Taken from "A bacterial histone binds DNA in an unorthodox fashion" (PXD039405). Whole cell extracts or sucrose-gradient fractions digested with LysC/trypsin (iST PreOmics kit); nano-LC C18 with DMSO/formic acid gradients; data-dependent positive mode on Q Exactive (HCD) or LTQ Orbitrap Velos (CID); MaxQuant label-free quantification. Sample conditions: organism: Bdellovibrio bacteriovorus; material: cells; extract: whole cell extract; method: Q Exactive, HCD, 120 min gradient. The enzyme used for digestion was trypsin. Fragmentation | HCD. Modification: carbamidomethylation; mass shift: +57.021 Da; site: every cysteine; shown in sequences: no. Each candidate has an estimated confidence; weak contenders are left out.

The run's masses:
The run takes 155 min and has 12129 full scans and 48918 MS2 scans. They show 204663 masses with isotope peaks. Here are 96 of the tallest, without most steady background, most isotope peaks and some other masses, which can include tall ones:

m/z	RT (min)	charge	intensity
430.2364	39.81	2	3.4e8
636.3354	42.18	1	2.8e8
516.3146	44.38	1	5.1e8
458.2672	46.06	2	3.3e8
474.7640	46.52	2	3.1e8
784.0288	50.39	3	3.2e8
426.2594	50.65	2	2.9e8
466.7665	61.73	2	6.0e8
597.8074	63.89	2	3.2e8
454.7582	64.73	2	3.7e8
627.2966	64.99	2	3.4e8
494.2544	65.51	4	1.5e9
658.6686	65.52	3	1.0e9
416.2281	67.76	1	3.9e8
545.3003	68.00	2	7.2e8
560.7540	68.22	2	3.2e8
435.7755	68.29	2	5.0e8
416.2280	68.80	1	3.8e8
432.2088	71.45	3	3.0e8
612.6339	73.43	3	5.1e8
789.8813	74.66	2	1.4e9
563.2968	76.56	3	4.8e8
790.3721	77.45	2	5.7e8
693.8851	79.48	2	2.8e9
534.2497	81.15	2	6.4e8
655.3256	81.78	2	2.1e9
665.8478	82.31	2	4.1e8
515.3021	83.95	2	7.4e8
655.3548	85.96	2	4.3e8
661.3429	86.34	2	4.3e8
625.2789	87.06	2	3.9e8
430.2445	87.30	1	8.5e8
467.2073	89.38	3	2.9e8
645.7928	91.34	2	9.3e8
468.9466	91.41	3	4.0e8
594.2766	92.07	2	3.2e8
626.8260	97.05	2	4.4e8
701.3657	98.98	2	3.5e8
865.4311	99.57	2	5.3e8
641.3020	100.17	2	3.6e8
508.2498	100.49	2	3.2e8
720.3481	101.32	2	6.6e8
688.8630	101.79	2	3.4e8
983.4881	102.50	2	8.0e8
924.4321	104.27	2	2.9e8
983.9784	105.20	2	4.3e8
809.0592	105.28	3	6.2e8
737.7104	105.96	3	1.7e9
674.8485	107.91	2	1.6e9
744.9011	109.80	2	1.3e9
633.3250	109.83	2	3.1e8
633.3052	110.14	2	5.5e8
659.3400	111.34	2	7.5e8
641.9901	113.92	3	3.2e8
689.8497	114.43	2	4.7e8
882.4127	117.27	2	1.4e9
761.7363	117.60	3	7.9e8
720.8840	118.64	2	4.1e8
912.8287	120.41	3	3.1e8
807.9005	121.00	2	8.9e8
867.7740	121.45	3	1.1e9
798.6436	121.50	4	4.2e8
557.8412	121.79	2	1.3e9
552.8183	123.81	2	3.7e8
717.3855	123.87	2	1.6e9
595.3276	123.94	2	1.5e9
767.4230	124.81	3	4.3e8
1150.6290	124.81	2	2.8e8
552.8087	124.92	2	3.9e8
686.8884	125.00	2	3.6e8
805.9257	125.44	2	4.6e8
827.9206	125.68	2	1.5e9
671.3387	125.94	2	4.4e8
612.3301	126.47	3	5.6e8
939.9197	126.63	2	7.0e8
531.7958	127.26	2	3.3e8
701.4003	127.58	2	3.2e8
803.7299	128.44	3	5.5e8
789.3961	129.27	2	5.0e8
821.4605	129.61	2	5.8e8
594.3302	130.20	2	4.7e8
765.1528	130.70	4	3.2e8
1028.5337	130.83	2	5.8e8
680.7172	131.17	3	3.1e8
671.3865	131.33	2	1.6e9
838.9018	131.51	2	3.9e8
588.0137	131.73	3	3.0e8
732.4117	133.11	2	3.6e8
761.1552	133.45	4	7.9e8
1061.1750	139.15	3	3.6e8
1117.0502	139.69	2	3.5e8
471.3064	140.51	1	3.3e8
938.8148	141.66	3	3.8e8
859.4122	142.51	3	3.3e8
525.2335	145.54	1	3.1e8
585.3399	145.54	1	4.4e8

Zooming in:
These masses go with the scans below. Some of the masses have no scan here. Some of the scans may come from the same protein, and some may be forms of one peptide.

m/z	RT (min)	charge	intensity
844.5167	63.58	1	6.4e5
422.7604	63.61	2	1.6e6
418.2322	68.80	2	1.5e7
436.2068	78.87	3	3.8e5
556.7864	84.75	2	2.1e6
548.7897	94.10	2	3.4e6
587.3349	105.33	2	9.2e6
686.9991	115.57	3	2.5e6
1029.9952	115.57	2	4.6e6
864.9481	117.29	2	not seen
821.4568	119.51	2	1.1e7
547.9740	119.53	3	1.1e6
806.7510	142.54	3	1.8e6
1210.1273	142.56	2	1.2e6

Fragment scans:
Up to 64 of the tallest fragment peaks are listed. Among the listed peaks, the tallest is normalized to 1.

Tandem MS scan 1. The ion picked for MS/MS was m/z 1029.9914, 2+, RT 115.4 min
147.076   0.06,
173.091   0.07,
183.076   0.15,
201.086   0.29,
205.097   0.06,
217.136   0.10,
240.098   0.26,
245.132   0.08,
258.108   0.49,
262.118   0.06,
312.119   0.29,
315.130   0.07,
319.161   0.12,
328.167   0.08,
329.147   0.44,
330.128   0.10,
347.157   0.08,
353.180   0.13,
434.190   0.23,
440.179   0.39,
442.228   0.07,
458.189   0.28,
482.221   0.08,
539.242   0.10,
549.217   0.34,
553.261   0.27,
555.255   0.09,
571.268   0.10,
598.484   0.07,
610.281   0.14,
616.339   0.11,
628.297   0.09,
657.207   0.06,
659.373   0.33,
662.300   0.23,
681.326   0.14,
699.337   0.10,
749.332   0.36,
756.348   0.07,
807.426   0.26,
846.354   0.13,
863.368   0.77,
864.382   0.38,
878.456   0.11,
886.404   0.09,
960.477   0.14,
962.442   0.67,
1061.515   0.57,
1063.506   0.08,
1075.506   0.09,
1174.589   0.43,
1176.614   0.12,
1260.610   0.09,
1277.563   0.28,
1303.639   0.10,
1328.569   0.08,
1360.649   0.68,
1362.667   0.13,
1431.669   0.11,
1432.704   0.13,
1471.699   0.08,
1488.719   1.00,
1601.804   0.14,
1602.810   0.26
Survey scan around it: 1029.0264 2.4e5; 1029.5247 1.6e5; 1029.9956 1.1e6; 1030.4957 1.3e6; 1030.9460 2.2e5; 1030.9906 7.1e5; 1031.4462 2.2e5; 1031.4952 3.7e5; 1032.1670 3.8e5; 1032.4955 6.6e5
Call: EAEQLGAGEIVVNSIDDDGK [very high]
Protein: imidazole glycerol-phosphate synthase (hisF, Q6MME3)
Peak identities:
147.076   0.06 unknown,
173.091   0.07 a2,
183.076   0.15 b2-18,
201.086   0.29 b2,
205.097   0.06 unknown,
217.136   0.10 unknown,
240.098   0.26 internal EQ-18,
245.132   0.08 unknown,
258.108   0.49 internal EQ,
262.118   0.06 unknown,
312.119   0.29 b3-18,
315.130   0.07 internal GAGE,
319.161   0.12 y3,
328.167   0.08 unknown,
329.147   0.44 internal AEQ,
330.128   0.10 b3,
347.157   0.08 unknown,
353.180   0.13 unknown,
434.190   0.23 y4,
440.179   0.39 b4-18,
442.228   0.07 internal AEQL,
458.189   0.28 b4,
482.221   0.08 unknown,
539.242   0.10 unknown,
549.217   0.34 y5,
553.261   0.27 b5-18,
555.255   0.09 unknown,
571.268   0.10 b5,
598.484   0.07 unknown,
610.281   0.14 b6-18,
616.339   0.11 unknown,
628.297   0.09 b6,
657.207   0.06 unknown,
659.373   0.33 unknown,
662.300   0.23 y6,
681.326   0.14 b7-18,
699.337   0.10 b7,
749.332   0.36 y7,
756.348   0.07 b8,
807.426   0.26 unknown,
846.354   0.13 y8-17,
863.368   0.77 y8,
864.382   0.38 unknown,
878.456   0.11 unknown,
886.404   0.09 unknown,
960.477   0.14 unknown,
962.442   0.67 y9,
1061.515   0.57 y10,
1063.506   0.08 unknown,
1075.506   0.09 unknown,
1174.589   0.43 y11,
1176.614   0.12 unknown,
1260.610   0.09 unknown,
1277.563   0.28 unknown,
1303.639   0.10 y12,
1328.569   0.08 unknown,
1360.649   0.68 y13,
1362.667   0.13 unknown,
1431.669   0.11 y14,
1432.704   0.13 unknown,
1471.699   0.08 y15-17,
1488.719   1.00 y15,
1601.804   0.14 y16,
1602.810   0.26 y16 iso1
Looks chimeric with: GFGFVEM(ox)SDDSAADQAIER [z=2] - b2 205.097, b3 262.118, y5 616.339, y9 960.477, y10 1075.506, y12 1277.563

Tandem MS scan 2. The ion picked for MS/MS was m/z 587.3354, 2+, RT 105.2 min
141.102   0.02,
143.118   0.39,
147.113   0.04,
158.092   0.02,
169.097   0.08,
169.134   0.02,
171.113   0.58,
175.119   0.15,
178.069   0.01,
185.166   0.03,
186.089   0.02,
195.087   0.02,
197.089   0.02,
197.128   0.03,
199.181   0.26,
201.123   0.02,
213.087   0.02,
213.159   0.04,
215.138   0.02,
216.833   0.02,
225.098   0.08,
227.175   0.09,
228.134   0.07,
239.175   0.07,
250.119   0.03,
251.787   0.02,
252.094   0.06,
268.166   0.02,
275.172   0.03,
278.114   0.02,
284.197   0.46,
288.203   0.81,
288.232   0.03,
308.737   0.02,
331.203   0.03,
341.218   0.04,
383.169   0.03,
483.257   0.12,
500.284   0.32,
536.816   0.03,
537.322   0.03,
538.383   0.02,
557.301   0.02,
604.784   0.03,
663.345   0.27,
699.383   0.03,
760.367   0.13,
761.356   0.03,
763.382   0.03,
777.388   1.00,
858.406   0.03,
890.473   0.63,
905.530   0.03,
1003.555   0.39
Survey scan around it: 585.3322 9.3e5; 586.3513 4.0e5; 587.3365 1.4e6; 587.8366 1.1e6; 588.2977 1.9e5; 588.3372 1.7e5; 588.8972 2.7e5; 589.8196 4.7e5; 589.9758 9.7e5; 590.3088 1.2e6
Call: AVLINYPDLR [very high]
Protein: imidazole glycerol-phosphate synthase (hisF, Q6MME3)
Peak identities:
141.102   0.02 unknown,
143.118   0.39 a2,
147.113   0.04 unknown,
158.092   0.02 y1-17,
169.097   0.08 unknown,
169.134   0.02 unknown,
171.113   0.58 b2,
175.119   0.15 y1,
178.069   0.01 unknown,
185.166   0.03 internal VL-28,
186.089   0.02 unknown,
195.087   0.02 unknown,
197.089   0.02 unknown,
197.128   0.03 unknown,
199.181   0.26 internal LI-28,
201.123   0.02 unknown,
213.087   0.02 internal PD,
213.159   0.04 internal VL,
215.138   0.02 unknown,
216.833   0.02 unknown,
225.098   0.08 unknown,
227.175   0.09 internal LI,
228.134   0.07 internal IN,
239.175   0.07 unknown,
250.119   0.03 internal NY-28,
251.787   0.02 unknown,
252.094   0.06 unknown,
268.166   0.02 unknown,
275.172   0.03 unknown,
278.114   0.02 internal NY,
284.197   0.46 b3,
288.203   0.81 y2,
288.232   0.03 unknown,
308.737   0.02 unknown,
331.203   0.03 unknown,
341.218   0.04 internal LIN,
383.169   0.03 unknown,
483.257   0.12 y4-17,
500.284   0.32 y4,
536.816   0.03 unknown,
537.322   0.03 unknown,
538.383   0.02 unknown,
557.301   0.02 unknown,
604.784   0.03 unknown,
663.345   0.27 y5,
699.383   0.03 unknown,
760.367   0.13 y6-17,
761.356   0.03 unknown,
763.382   0.03 unknown,
777.388   1.00 y6,
858.406   0.03 unknown,
890.473   0.63 y7,
905.530   0.03 unknown,
1003.555   0.39 y8

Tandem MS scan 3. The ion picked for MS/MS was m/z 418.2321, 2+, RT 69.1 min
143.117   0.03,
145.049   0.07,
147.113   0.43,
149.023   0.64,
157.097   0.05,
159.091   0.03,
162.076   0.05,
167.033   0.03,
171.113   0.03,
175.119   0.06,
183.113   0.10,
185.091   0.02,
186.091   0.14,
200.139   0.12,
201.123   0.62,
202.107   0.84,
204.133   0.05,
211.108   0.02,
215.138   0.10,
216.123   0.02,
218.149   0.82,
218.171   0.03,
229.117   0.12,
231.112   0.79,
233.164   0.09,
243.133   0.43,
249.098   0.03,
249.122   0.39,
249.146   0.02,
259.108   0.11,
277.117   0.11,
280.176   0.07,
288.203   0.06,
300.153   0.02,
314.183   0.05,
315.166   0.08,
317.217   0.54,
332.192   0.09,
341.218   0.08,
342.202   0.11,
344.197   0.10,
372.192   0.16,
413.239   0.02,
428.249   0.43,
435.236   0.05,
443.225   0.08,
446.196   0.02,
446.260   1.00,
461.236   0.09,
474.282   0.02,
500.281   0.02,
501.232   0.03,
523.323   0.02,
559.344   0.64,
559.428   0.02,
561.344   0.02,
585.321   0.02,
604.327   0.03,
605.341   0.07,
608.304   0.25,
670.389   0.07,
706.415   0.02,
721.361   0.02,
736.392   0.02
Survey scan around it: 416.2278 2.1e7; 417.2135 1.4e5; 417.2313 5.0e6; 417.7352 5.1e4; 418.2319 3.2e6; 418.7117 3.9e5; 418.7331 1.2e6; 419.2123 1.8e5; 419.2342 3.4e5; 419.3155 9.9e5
Call: EFIEVAK [very high]
Protein: imidazole glycerol-phosphate synthase (hisF, Q6MME3)
Peak identities:
143.117   0.03 internal VA-28,
145.049   0.07 unknown,
147.113   0.43 y1,
149.023   0.64 unknown,
157.097   0.05 unknown,
159.091   0.03 unknown,
162.076   0.05 unknown,
167.033   0.03 unknown,
171.113   0.03 internal VA,
175.119   0.06 unknown,
183.113   0.10 unknown,
185.091   0.02 unknown,
186.091   0.14 unknown,
200.139   0.12 y2-18,
201.123   0.62 y2-17,
202.107   0.84 unknown,
204.133   0.05 unknown,
211.108   0.02 internal EV-18,
215.138   0.10 internal IE-28,
216.123   0.02 unknown,
218.149   0.82 y2,
218.171   0.03 unknown,
229.117   0.12 internal EV,
231.112   0.79 unknown,
233.164   0.09 unknown,
243.133   0.43 internal IE,
249.098   0.03 unknown,
249.122   0.39 a2,
249.146   0.02 unknown,
259.108   0.11 b2-18,
277.117   0.11 b2,
280.176   0.07 y5^2,
288.203   0.06 unknown,
300.153   0.02 internal EVA,
314.183   0.05 unknown,
315.166   0.08 unknown,
317.217   0.54 y3,
332.192   0.09 unknown,
341.218   0.08 unknown,
342.202   0.11 internal IEV,
344.197   0.10 unknown,
372.192   0.16 b3-18,
413.239   0.02 internal IEVA,
428.249   0.43 y4-18,
435.236   0.05 unknown,
443.225   0.08 unknown,
446.196   0.02 unknown,
446.260   1.00 y4,
461.236   0.09 unknown,
474.282   0.02 unknown,
500.281   0.02 unknown,
501.232   0.03 b4-18,
523.323   0.02 unknown,
559.344   0.64 y5,
559.428   0.02 unknown,
561.344   0.02 unknown,
585.321   0.02 unknown,
604.327   0.03 unknown,
605.341   0.07 unknown,
608.304   0.25 unknown,
670.389   0.07 unknown,
706.415   0.02 y6,
721.361   0.02 unknown,
736.392   0.02 unknown

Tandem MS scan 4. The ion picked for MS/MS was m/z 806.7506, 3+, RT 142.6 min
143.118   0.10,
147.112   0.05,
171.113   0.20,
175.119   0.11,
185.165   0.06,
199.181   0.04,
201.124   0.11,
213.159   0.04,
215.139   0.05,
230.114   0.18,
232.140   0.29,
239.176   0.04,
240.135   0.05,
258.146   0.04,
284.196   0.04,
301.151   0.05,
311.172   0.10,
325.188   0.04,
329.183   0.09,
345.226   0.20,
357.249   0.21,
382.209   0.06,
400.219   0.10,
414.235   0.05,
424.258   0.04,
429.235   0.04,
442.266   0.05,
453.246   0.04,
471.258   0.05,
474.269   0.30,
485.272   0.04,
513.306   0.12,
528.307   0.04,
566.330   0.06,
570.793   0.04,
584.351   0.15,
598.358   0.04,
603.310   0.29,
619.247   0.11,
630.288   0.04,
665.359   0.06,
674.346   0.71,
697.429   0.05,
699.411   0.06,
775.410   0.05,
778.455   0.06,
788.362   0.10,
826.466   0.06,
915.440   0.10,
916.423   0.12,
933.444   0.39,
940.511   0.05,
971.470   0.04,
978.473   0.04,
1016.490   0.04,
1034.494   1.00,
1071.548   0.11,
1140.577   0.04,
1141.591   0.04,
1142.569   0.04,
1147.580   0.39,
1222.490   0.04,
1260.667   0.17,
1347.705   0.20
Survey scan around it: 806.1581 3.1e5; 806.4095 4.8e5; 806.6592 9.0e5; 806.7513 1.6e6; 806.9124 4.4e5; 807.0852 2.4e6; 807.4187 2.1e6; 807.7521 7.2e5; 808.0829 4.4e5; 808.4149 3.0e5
Call: VAISAAALENMSLITQMAEEIGR [very high]
Protein: imidazole glycerol-phosphate synthase (hisF, Q6MME3)
Peak identities:
143.118   0.10 a2,
147.112   0.05 unknown,
171.113   0.20 b2,
175.119   0.11 y1,
185.165   0.06 unknown,
199.181   0.04 unknown,
201.124   0.11 internal IS,
213.159   0.04 unknown,
215.139   0.05 internal IT,
230.114   0.18 internal TQ,
232.140   0.29 y2,
239.176   0.04 unknown,
240.135   0.05 unknown,
258.146   0.04 unknown,
284.196   0.04 b3,
301.151   0.05 internal SAAA,
311.172   0.10 unknown,
325.188   0.04 unknown,
329.183   0.09 unknown,
345.226   0.20 y3,
357.249   0.21 unknown,
382.209   0.06 unknown,
400.219   0.10 unknown,
414.235   0.05 unknown,
424.258   0.04 b5-18,
429.235   0.04 unknown,
442.266   0.05 b5,
453.246   0.04 unknown,
471.258   0.05 unknown,
474.269   0.30 y4,
485.272   0.04 unknown,
513.306   0.12 b6,
528.307   0.04 unknown,
566.330   0.06 b7-18,
570.793   0.04 unknown,
584.351   0.15 b7,
598.358   0.04 unknown,
603.310   0.29 y5,
619.247   0.11 unknown,
630.288   0.04 unknown,
665.359   0.06 unknown,
674.346   0.71 y6,
697.429   0.05 b8,
699.411   0.06 unknown,
775.410   0.05 unknown,
778.455   0.06 unknown,
788.362   0.10 y7-17,
826.466   0.06 b9,
915.440   0.10 y8-18,
916.423   0.12 y8-17,
933.444   0.39 y8,
940.511   0.05 b10,
971.470   0.04 unknown,
978.473   0.04 unknown,
1016.490   0.04 y9-18,
1034.494   1.00 y9,
1071.548   0.11 b11,
1140.577   0.04 b12-18,
1141.591   0.04 b12-18 iso1,
1142.569   0.04 unknown,
1147.580   0.39 y10,
1222.490   0.04 unknown,
1260.667   0.17 y11,
1347.705   0.20 y12

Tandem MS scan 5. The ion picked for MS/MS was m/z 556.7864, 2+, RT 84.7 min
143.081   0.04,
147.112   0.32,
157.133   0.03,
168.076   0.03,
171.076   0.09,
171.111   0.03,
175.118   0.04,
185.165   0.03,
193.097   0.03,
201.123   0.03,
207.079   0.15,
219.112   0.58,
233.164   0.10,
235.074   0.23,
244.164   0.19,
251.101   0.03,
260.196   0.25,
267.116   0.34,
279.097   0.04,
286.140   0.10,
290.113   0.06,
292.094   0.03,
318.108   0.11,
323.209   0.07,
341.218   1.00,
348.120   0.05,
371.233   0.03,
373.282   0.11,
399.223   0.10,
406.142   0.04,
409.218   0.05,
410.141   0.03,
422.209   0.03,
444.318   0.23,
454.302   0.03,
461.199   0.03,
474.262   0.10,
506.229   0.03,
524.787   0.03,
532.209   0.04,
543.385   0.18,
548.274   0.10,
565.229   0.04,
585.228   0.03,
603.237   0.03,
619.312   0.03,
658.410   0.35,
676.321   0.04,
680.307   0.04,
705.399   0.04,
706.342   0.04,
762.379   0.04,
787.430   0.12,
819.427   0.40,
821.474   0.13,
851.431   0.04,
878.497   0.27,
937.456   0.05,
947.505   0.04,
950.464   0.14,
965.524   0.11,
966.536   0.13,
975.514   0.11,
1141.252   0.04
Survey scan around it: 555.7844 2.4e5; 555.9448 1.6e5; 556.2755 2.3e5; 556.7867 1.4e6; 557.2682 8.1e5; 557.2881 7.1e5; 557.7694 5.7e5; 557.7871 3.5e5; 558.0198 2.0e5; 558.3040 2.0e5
Call: M(ox)SGYDVALIK [very high]
Protein: imidazole glycerol-phosphate synthase (hisF, Q6MME3)
Peak identities:
143.081   0.04 unknown,
147.112   0.32 y1,
157.133   0.03 unknown,
168.076   0.03 unknown,
171.076   0.09 b2-64,
171.111   0.03 unknown,
175.118   0.04 unknown,
185.165   0.03 unknown,
193.097   0.03 unknown,
201.123   0.03 unknown,
207.079   0.15 a2,
219.112   0.58 unknown,
233.164   0.10 unknown,
235.074   0.23 b2,
244.164   0.19 unknown,
251.101   0.03 unknown,
260.196   0.25 y2,
267.116   0.34 unknown,
279.097   0.04 unknown,
286.140   0.10 internal DVA,
290.113   0.06 unknown,
292.094   0.03 b3,
318.108   0.11 unknown,
323.209   0.07 unknown,
341.218   1.00 unknown,
348.120   0.05 unknown,
371.233   0.03 unknown,
373.282   0.11 y3,
399.223   0.10 internal DVAL,
406.142   0.04 unknown,
409.218   0.05 unknown,
410.141   0.03 unknown,
422.209   0.03 unknown,
444.318   0.23 y4,
454.302   0.03 unknown,
461.199   0.03 unknown,
474.262   0.10 y9-18^2,
506.229   0.03 unknown,
524.787   0.03 prec-64^2,
532.209   0.04 unknown,
543.385   0.18 y5,
548.274   0.10 prec-17^2,
565.229   0.04 unknown,
585.228   0.03 unknown,
603.237   0.03 unknown,
619.312   0.03 unknown,
658.410   0.35 y6,
676.321   0.04 unknown,
680.307   0.04 unknown,
705.399   0.04 unknown,
706.342   0.04 unknown,
762.379   0.04 unknown,
787.430   0.12 unknown,
819.427   0.40 unknown,
821.474   0.13 y7,
851.431   0.04 unknown,
878.497   0.27 y8,
937.456   0.05 unknown,
947.505   0.04 unknown,
950.464   0.14 unknown,
965.524   0.11 y9,
966.536   0.13 unknown,
975.514   0.11 unknown,
1141.252   0.04 unknown
Looks chimeric with: YMDYSLPPK [z=2] - y2 244.164, y3 341.218, y4 454.302, y7 819.427, y8 950.464

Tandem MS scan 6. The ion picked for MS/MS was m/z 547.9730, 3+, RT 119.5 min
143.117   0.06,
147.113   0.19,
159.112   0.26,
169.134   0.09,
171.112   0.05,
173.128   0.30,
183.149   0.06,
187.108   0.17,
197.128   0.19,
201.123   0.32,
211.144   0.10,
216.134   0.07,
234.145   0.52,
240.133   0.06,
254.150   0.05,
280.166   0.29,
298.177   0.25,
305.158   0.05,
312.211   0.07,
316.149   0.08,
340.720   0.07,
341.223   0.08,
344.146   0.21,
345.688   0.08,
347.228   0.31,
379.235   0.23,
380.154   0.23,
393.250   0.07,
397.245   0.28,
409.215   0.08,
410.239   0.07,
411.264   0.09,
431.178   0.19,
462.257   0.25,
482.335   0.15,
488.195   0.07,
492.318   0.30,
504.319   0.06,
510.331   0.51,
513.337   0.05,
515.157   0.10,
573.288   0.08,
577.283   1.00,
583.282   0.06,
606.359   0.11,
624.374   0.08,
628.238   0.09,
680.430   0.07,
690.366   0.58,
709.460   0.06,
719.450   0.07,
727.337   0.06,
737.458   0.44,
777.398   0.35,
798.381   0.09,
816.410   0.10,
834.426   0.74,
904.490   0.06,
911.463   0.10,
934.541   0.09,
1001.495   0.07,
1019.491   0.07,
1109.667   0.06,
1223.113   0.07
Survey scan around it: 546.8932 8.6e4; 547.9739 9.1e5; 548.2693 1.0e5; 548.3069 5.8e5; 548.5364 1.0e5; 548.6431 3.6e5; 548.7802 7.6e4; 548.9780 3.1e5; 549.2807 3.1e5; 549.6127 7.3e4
Call: IPVTVLGGAGSLDDISK [very high]
Protein: imidazole glycerol-phosphate synthase (hisF, Q6MME3)
Peak identities:
143.117   0.06 internal LG-28,
147.113   0.19 y1,
159.112   0.26 unknown,
169.134   0.09 internal PV-28,
171.112   0.05 internal LG,
173.128   0.30 internal VT-28,
183.149   0.06 a2,
187.108   0.17 unknown,
197.128   0.19 internal PV,
201.123   0.32 internal VT,
211.144   0.10 b2,
216.134   0.07 y2-18,
234.145   0.52 y2,
240.133   0.06 unknown,
254.150   0.05 unknown,
280.166   0.29 internal PVT-18,
298.177   0.25 internal PVT,
305.158   0.05 unknown,
312.211   0.07 unknown,
316.149   0.08 internal SLD,
340.720   0.07 unknown,
341.223   0.08 unknown,
344.146   0.21 internal LDD,
345.688   0.08 y6^2,
347.228   0.31 y3,
379.235   0.23 unknown,
380.154   0.23 unknown,
393.250   0.07 b4-18,
397.245   0.28 internal PVTV,
409.215   0.08 unknown,
410.239   0.07 unknown,
411.264   0.09 b4,
431.178   0.19 internal SLDD,
462.257   0.25 y4,
482.335   0.15 a5,
488.195   0.07 unknown,
492.318   0.30 b5-18,
504.319   0.06 unknown,
510.331   0.51 b5,
513.337   0.05 unknown,
515.157   0.10 unknown,
573.288   0.08 unknown,
577.283   1.00 y5,
583.282   0.06 unknown,
606.359   0.11 unknown,
624.374   0.08 unknown,
628.238   0.09 unknown,
680.430   0.07 b7,
690.366   0.58 y6,
709.460   0.06 a8,
719.450   0.07 b8-18,
727.337   0.06 unknown,
737.458   0.44 b8,
777.398   0.35 y7,
798.381   0.09 unknown,
816.410   0.10 y8-18,
834.426   0.74 y8,
904.490   0.06 unknown,
911.463   0.10 unknown,
934.541   0.09 b11-18,
1001.495   0.07 y11-18,
1019.491   0.07 y11,
1109.667   0.06 unknown,
1223.113   0.07 unknown

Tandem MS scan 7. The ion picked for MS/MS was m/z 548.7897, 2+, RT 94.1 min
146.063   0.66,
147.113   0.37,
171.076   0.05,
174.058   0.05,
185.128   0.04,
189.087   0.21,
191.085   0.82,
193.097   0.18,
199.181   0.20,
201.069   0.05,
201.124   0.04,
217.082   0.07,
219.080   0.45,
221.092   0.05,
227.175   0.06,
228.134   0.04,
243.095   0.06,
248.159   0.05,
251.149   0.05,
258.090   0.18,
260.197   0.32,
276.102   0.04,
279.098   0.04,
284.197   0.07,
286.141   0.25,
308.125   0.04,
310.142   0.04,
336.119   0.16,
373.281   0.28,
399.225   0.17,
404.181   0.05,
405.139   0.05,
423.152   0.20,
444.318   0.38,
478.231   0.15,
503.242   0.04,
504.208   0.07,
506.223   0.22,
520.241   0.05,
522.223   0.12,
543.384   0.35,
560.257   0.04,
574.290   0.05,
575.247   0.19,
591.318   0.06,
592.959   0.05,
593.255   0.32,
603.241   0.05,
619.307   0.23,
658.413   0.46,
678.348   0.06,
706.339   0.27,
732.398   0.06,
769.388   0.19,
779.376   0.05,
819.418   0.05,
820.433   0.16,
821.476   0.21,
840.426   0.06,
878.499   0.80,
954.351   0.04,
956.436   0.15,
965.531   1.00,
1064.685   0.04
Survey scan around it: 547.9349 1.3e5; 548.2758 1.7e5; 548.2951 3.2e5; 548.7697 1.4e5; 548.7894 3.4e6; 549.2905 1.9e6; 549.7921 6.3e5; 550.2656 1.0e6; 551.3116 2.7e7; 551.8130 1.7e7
Against scan 5, this peptide measures about 15.99 Da lighter. The peaks in common include scan 5's y2, y3, y4, y5, y6, y7, y8 and y9. Shifted by that mass: that scan's b2 to 219.080, b3 to 276.102.
Call: MSGYDVALIK [very high]
Protein: imidazole glycerol-phosphate synthase (hisF, Q6MME3)
Peak identities:
146.063   0.66 unknown,
147.113   0.37 y1,
171.076   0.05 unknown,
174.058   0.05 unknown,
185.128   0.04 internal AL,
189.087   0.21 unknown,
191.085   0.82 a2,
193.097   0.18 internal GY-28,
199.181   0.20 internal LI-28,
201.069   0.05 b2-18,
201.124   0.04 unknown,
217.082   0.07 unknown,
219.080   0.45 b2,
221.092   0.05 internal GY,
227.175   0.06 internal LI,
228.134   0.04 unknown,
243.095   0.06 unknown,
248.159   0.05 unknown,
251.149   0.05 unknown,
258.090   0.18 b3-18,
260.197   0.32 y2,
276.102   0.04 b3,
279.098   0.04 internal YD,
284.197   0.07 internal VAL,
286.141   0.25 internal DVA,
308.125   0.04 internal SGY,
310.142   0.04 unknown,
336.119   0.16 internal GYD,
373.281   0.28 y3,
399.225   0.17 internal DVAL,
404.181   0.05 unknown,
405.139   0.05 unknown,
423.152   0.20 internal SGYD,
444.318   0.38 y4,
478.231   0.15 unknown,
503.242   0.04 unknown,
504.208   0.07 unknown,
506.223   0.22 unknown,
520.241   0.05 unknown,
522.223   0.12 unknown,
543.384   0.35 y5,
560.257   0.04 unknown,
574.290   0.05 unknown,
575.247   0.19 unknown,
591.318   0.06 unknown,
592.959   0.05 unknown,
593.255   0.32 unknown,
603.241   0.05 unknown,
619.307   0.23 unknown,
658.413   0.46 y6,
678.348   0.06 unknown,
706.339   0.27 unknown,
732.398   0.06 unknown,
769.388   0.19 unknown,
779.376   0.05 unknown,
819.418   0.05 unknown,
820.433   0.16 unknown,
821.476   0.21 y7,
840.426   0.06 unknown,
878.499   0.80 y8,
954.351   0.04 unknown,
956.436   0.15 unknown,
965.531   1.00 y9,
1064.685   0.04 unknown

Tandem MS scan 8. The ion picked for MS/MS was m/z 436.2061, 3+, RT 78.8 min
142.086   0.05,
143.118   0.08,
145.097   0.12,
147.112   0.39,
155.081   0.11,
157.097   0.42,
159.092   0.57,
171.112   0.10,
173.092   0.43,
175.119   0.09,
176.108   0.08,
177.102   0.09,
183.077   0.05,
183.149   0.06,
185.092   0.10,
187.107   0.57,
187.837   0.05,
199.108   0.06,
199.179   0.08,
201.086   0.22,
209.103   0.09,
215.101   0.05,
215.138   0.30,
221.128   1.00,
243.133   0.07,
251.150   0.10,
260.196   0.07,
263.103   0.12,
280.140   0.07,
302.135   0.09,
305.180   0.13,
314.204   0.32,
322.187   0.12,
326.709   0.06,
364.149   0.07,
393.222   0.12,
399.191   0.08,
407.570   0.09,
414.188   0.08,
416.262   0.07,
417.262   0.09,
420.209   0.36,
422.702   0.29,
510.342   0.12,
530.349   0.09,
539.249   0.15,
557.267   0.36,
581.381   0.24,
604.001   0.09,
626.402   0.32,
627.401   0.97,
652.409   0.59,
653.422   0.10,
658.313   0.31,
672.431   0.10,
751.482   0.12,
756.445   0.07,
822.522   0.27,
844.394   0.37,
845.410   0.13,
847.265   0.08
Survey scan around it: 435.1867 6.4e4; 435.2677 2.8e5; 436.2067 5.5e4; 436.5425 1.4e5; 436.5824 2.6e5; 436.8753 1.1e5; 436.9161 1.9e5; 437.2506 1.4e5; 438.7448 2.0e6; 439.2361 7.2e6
Call: TFDVWTHN(deam)GTK [very high]
Protein: imidazole glycerol-phosphate synthase (hisF, Q6MME3)
Peak identities:
142.086   0.05 unknown,
143.118   0.08 unknown,
145.097   0.12 unknown,
147.112   0.39 y1,
155.081   0.11 unknown,
157.097   0.42 unknown,
159.092   0.57 imm. W,
171.112   0.10 unknown,
173.092   0.43 unknown,
175.119   0.09 unknown,
176.108   0.08 unknown,
177.102   0.09 unknown,
183.077   0.05 unknown,
183.149   0.06 unknown,
185.092   0.10 unknown,
187.107   0.57 unknown,
187.837   0.05 unknown,
199.108   0.06 unknown,
199.179   0.08 unknown,
201.086   0.22 unknown,
209.103   0.09 unknown,
215.101   0.05 unknown,
215.138   0.30 unknown,
221.128   1.00 a2,
243.133   0.07 unknown,
251.150   0.10 unknown,
260.196   0.07 unknown,
263.103   0.12 unknown,
280.140   0.07 unknown,
302.135   0.09 unknown,
305.180   0.13 y3,
314.204   0.32 unknown,
322.187   0.12 unknown,
326.709   0.06 unknown,
364.149   0.07 b3,
393.222   0.12 unknown,
399.191   0.08 unknown,
407.570   0.09 unknown,
414.188   0.08 y7-17^2,
416.262   0.07 unknown,
417.262   0.09 unknown,
420.209   0.36 y4,
422.702   0.29 y7^2,
510.342   0.12 unknown,
530.349   0.09 unknown,
539.249   0.15 unknown,
557.267   0.36 y5,
581.381   0.24 unknown,
604.001   0.09 unknown,
626.402   0.32 unknown,
627.401   0.97 unknown,
652.409   0.59 unknown,
653.422   0.10 unknown,
658.313   0.31 y6,
672.431   0.10 unknown,
751.482   0.12 unknown,
756.445   0.07 unknown,
822.522   0.27 unknown,
844.394   0.37 y7,
845.410   0.13 unknown,
847.265   0.08 unknown

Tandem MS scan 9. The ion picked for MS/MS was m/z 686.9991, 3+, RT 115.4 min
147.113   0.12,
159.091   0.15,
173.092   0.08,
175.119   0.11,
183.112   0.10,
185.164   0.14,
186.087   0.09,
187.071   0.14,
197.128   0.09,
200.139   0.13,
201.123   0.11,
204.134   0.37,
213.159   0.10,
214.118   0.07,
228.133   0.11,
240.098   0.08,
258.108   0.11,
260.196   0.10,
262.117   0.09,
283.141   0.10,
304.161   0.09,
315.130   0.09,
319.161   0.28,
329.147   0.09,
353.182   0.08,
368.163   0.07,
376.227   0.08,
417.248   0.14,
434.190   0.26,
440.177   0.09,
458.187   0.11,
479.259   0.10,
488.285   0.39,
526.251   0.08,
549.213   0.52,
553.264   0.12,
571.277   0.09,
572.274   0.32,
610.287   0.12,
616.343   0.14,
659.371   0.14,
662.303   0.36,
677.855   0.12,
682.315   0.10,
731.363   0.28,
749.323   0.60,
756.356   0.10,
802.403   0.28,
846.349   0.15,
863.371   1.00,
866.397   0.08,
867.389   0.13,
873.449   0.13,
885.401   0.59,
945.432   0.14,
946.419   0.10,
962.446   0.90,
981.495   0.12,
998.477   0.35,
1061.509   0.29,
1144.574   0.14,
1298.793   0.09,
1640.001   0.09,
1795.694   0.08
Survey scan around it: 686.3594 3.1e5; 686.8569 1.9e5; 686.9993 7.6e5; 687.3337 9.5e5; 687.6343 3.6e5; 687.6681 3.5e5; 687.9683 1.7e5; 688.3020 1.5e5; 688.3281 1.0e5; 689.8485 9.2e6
The same neutral mass as scan 1, in a different charge state and at about the same time. The peaks in common include scan 1's y3, y4, y5, y6, y7, y8, y9 and y10.
Call: EAEQLGAGEIVVNSIDDDGK [very high]
Protein: imidazole glycerol-phosphate synthase (hisF, Q6MME3)
Peak identities:
147.113   0.12 y1,
159.091   0.15 unknown,
173.092   0.08 a2,
175.119   0.11 unknown,
183.112   0.10 internal SI-18,
185.164   0.14 internal IV-28,
186.087   0.09 internal GAG,
187.071   0.14 internal GE,
197.128   0.09 unknown,
200.139   0.13 unknown,
201.123   0.11 internal SI,
204.134   0.37 y2,
213.159   0.10 internal IV,
214.118   0.07 internal VN,
228.133   0.11 unknown,
240.098   0.08 internal EQ-18,
258.108   0.11 internal EQ,
260.196   0.10 unknown,
262.117   0.09 unknown,
283.141   0.10 unknown,
304.161   0.09 unknown,
315.130   0.09 internal GAGE,
319.161   0.28 y3,
329.147   0.09 internal AEQ,
353.182   0.08 unknown,
368.163   0.07 unknown,
376.227   0.08 unknown,
417.248   0.14 unknown,
434.190   0.26 y4,
440.177   0.09 b4-18,
458.187   0.11 b4,
479.259   0.10 unknown,
488.285   0.39 unknown,
526.251   0.08 unknown,
549.213   0.52 y5,
553.264   0.12 b5-18,
571.277   0.09 b5,
572.274   0.32 unknown,
610.287   0.12 b6-18,
616.343   0.14 unknown,
659.371   0.14 unknown,
662.303   0.36 y6,
677.855   0.12 unknown,
682.315   0.10 unknown,
731.363   0.28 unknown,
749.323   0.60 y7,
756.356   0.10 b8,
802.403   0.28 unknown,
846.349   0.15 y8-17,
863.371   1.00 y8,
866.397   0.08 unknown,
867.389   0.13 b9-18,
873.449   0.13 unknown,
885.401   0.59 b9,
945.432   0.14 unknown,
946.419   0.10 unknown,
962.446   0.90 y9,
981.495   0.12 unknown,
998.477   0.35 b10,
1061.509   0.29 y10,
1144.574   0.14 unknown,
1298.793   0.09 unknown,
1640.001   0.09 unknown,
1795.694   0.08 unknown

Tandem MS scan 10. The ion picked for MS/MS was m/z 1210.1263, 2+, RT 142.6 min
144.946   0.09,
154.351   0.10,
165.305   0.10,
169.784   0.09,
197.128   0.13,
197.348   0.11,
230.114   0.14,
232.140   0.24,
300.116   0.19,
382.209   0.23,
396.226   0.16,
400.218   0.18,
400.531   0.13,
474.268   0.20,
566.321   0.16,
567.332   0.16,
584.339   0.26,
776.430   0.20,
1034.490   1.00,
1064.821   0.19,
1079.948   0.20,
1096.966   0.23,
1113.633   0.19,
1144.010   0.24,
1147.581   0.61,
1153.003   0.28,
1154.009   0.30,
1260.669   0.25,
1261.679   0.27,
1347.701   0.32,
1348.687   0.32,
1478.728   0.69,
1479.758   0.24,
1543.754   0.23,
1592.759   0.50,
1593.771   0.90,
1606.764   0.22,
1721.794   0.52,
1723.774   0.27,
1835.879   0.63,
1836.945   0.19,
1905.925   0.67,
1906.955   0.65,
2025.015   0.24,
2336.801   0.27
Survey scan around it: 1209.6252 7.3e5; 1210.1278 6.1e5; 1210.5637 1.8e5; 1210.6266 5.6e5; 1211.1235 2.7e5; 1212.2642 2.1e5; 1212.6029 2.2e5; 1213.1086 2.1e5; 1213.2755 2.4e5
Call: VAISAAALENMSLITQMAEEIGR at M+1 [very high]
Protein: imidazole glycerol-phosphate synthase (hisF, Q6MME3)
Peak identities:
144.946   0.09 unknown,
154.351   0.10 unknown,
165.305   0.10 unknown,
169.784   0.09 unknown,
197.128   0.13 unknown,
197.348   0.11 unknown,
230.114   0.14 internal TQ,
232.140   0.24 y2,
300.116   0.19 unknown,
382.209   0.23 unknown,
396.226   0.16 unknown,
400.218   0.18 unknown,
400.531   0.13 unknown,
474.268   0.20 y4,
566.321   0.16 b7-18,
567.332   0.16 unknown,
584.339   0.26 b7,
776.430   0.20 unknown,
1034.490   1.00 y9,
1064.821   0.19 unknown,
1079.948   0.20 unknown,
1096.966   0.23 unknown,
1113.633   0.19 unknown,
1144.010   0.24 unknown,
1147.581   0.61 y10,
1153.003   0.28 unknown,
1154.009   0.30 unknown,
1260.669   0.25 y11,
1261.679   0.27 y11 iso1,
1347.701   0.32 y12,
1348.687   0.32 unknown,
1478.728   0.69 y13,
1479.758   0.24 unknown,
1543.754   0.23 unknown,
1592.759   0.50 y14,
1593.771   0.90 y14 iso1,
1606.764   0.22 unknown,
1721.794   0.52 y15,
1723.774   0.27 unknown,
1835.879   0.63 unknown,
1836.945   0.19 unknown,
1905.925   0.67 y17,
1906.955   0.65 unknown,
2025.015   0.24 unknown,
2336.801   0.27 unknown

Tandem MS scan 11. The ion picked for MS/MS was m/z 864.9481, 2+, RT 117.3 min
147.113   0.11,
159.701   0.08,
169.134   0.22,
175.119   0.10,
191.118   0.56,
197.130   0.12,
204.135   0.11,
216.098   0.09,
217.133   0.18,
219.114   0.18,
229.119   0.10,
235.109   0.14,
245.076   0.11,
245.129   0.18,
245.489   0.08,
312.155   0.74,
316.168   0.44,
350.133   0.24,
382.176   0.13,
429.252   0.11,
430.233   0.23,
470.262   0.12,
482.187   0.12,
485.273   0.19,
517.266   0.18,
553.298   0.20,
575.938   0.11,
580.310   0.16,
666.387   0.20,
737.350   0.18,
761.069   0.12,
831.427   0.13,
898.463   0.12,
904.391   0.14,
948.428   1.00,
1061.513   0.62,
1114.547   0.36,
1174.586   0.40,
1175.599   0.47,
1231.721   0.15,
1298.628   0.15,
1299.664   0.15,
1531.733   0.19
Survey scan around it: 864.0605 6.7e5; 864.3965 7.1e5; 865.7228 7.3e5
Call: no confident match

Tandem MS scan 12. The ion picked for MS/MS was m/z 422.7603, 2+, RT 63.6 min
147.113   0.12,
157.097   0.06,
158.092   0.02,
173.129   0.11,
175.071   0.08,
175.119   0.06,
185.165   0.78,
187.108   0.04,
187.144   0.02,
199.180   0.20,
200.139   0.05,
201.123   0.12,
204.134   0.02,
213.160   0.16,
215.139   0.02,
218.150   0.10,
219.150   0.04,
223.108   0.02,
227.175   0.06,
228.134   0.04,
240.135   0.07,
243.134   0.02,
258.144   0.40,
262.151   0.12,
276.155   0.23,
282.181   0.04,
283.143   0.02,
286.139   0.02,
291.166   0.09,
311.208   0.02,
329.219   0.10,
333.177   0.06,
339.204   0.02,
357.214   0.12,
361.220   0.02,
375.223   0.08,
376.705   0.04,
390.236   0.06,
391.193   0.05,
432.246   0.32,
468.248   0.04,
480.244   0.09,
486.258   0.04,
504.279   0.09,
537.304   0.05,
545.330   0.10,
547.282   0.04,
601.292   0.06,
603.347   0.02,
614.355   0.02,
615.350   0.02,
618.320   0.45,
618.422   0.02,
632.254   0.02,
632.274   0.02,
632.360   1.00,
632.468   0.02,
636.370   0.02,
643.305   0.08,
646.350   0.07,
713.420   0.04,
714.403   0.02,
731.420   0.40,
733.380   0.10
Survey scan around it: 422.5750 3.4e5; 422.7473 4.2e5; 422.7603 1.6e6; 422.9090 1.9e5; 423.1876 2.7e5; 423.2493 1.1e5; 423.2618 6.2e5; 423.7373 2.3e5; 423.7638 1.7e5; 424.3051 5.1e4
Call: IVSLGVEK [very high]
Protein: imidazole glycerol-phosphate synthase (hisF, Q6MME3)
Peak identities:
147.113   0.12 y1,
157.097   0.06 internal GV,
158.092   0.02 unknown,
173.129   0.11 internal SL-28,
175.071   0.08 unknown,
175.119   0.06 unknown,
185.165   0.78 a2,
187.108   0.04 internal VS,
187.144   0.02 unknown,
199.180   0.20 unknown,
200.139   0.05 unknown,
201.123   0.12 internal SL,
204.134   0.02 unknown,
213.160   0.16 b2,
215.139   0.02 unknown,
218.150   0.10 unknown,
219.150   0.04 unknown,
223.108   0.02 unknown,
227.175   0.06 unknown,
228.134   0.04 unknown,
240.135   0.07 unknown,
243.134   0.02 unknown,
258.144   0.40 y2-18,
262.151   0.12 unknown,
276.155   0.23 y2,
282.181   0.04 b3-18,
283.143   0.02 unknown,
286.139   0.02 internal GVE,
291.166   0.09 unknown,
311.208   0.02 unknown,
329.219   0.10 unknown,
333.177   0.06 unknown,
339.204   0.02 unknown,
357.214   0.12 y3-18,
361.220   0.02 unknown,
375.223   0.08 y3,
376.705   0.04 unknown,
390.236   0.06 unknown,
391.193   0.05 unknown,
432.246   0.32 y4,
468.248   0.04 unknown,
480.244   0.09 unknown,
486.258   0.04 unknown,
504.279   0.09 unknown,
537.304   0.05 unknown,
545.330   0.10 y5,
547.282   0.04 unknown,
601.292   0.06 unknown,
603.347   0.02 unknown,
614.355   0.02 y6-18,
615.350   0.02 unknown,
618.320   0.45 unknown,
618.422   0.02 unknown,
632.254   0.02 unknown,
632.274   0.02 unknown,
632.360   1.00 y6,
632.468   0.02 unknown,
636.370   0.02 unknown,
643.305   0.08 unknown,
646.350   0.07 unknown,
713.420   0.04 y7-18,
714.403   0.02 y7-17,
731.420   0.40 unknown,
733.380   0.10 unknown
Looks chimeric with: SKVDTVVFVSGK [z=3] - y2 204.134, y3 291.166, y4 390.236, y5 537.304, y6 636.370

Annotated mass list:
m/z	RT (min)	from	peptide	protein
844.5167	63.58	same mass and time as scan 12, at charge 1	IVSLGVEK	hisF
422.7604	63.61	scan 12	IVSLGVEK	hisF
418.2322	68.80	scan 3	EFIEVAK	hisF
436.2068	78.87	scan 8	TFDVWTHN(deam)GTK	hisF
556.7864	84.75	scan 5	M(ox)SGYDVALIK	hisF
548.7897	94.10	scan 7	MSGYDVALIK	hisF
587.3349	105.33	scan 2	AVLINYPDLR	hisF
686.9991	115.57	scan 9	EAEQLGAGEIVVNSIDDDGK	hisF
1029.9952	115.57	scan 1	EAEQLGAGEIVVNSIDDDGK	hisF
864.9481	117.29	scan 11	unknown	-
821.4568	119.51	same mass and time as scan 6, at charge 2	IPVTVLGGAGSLDDISK	hisF
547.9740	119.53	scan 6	IPVTVLGGAGSLDDISK	hisF
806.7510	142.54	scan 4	VAISAAALENMSLITQMAEEIGR	hisF
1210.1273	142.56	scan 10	VAISAAALENMSLITQMAEEIGR at M+1	hisF

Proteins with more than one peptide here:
- Scans 1, 2, 3, 4, 5, 6, 7, 8, 9, 10 and 12: 8 peptides of imidazole glycerol-phosphate synthase (hisF, Q6MME3). These scans cover residues 92-122, 139-149, 154-190, 198-214 and 238-247 of its 259 residues.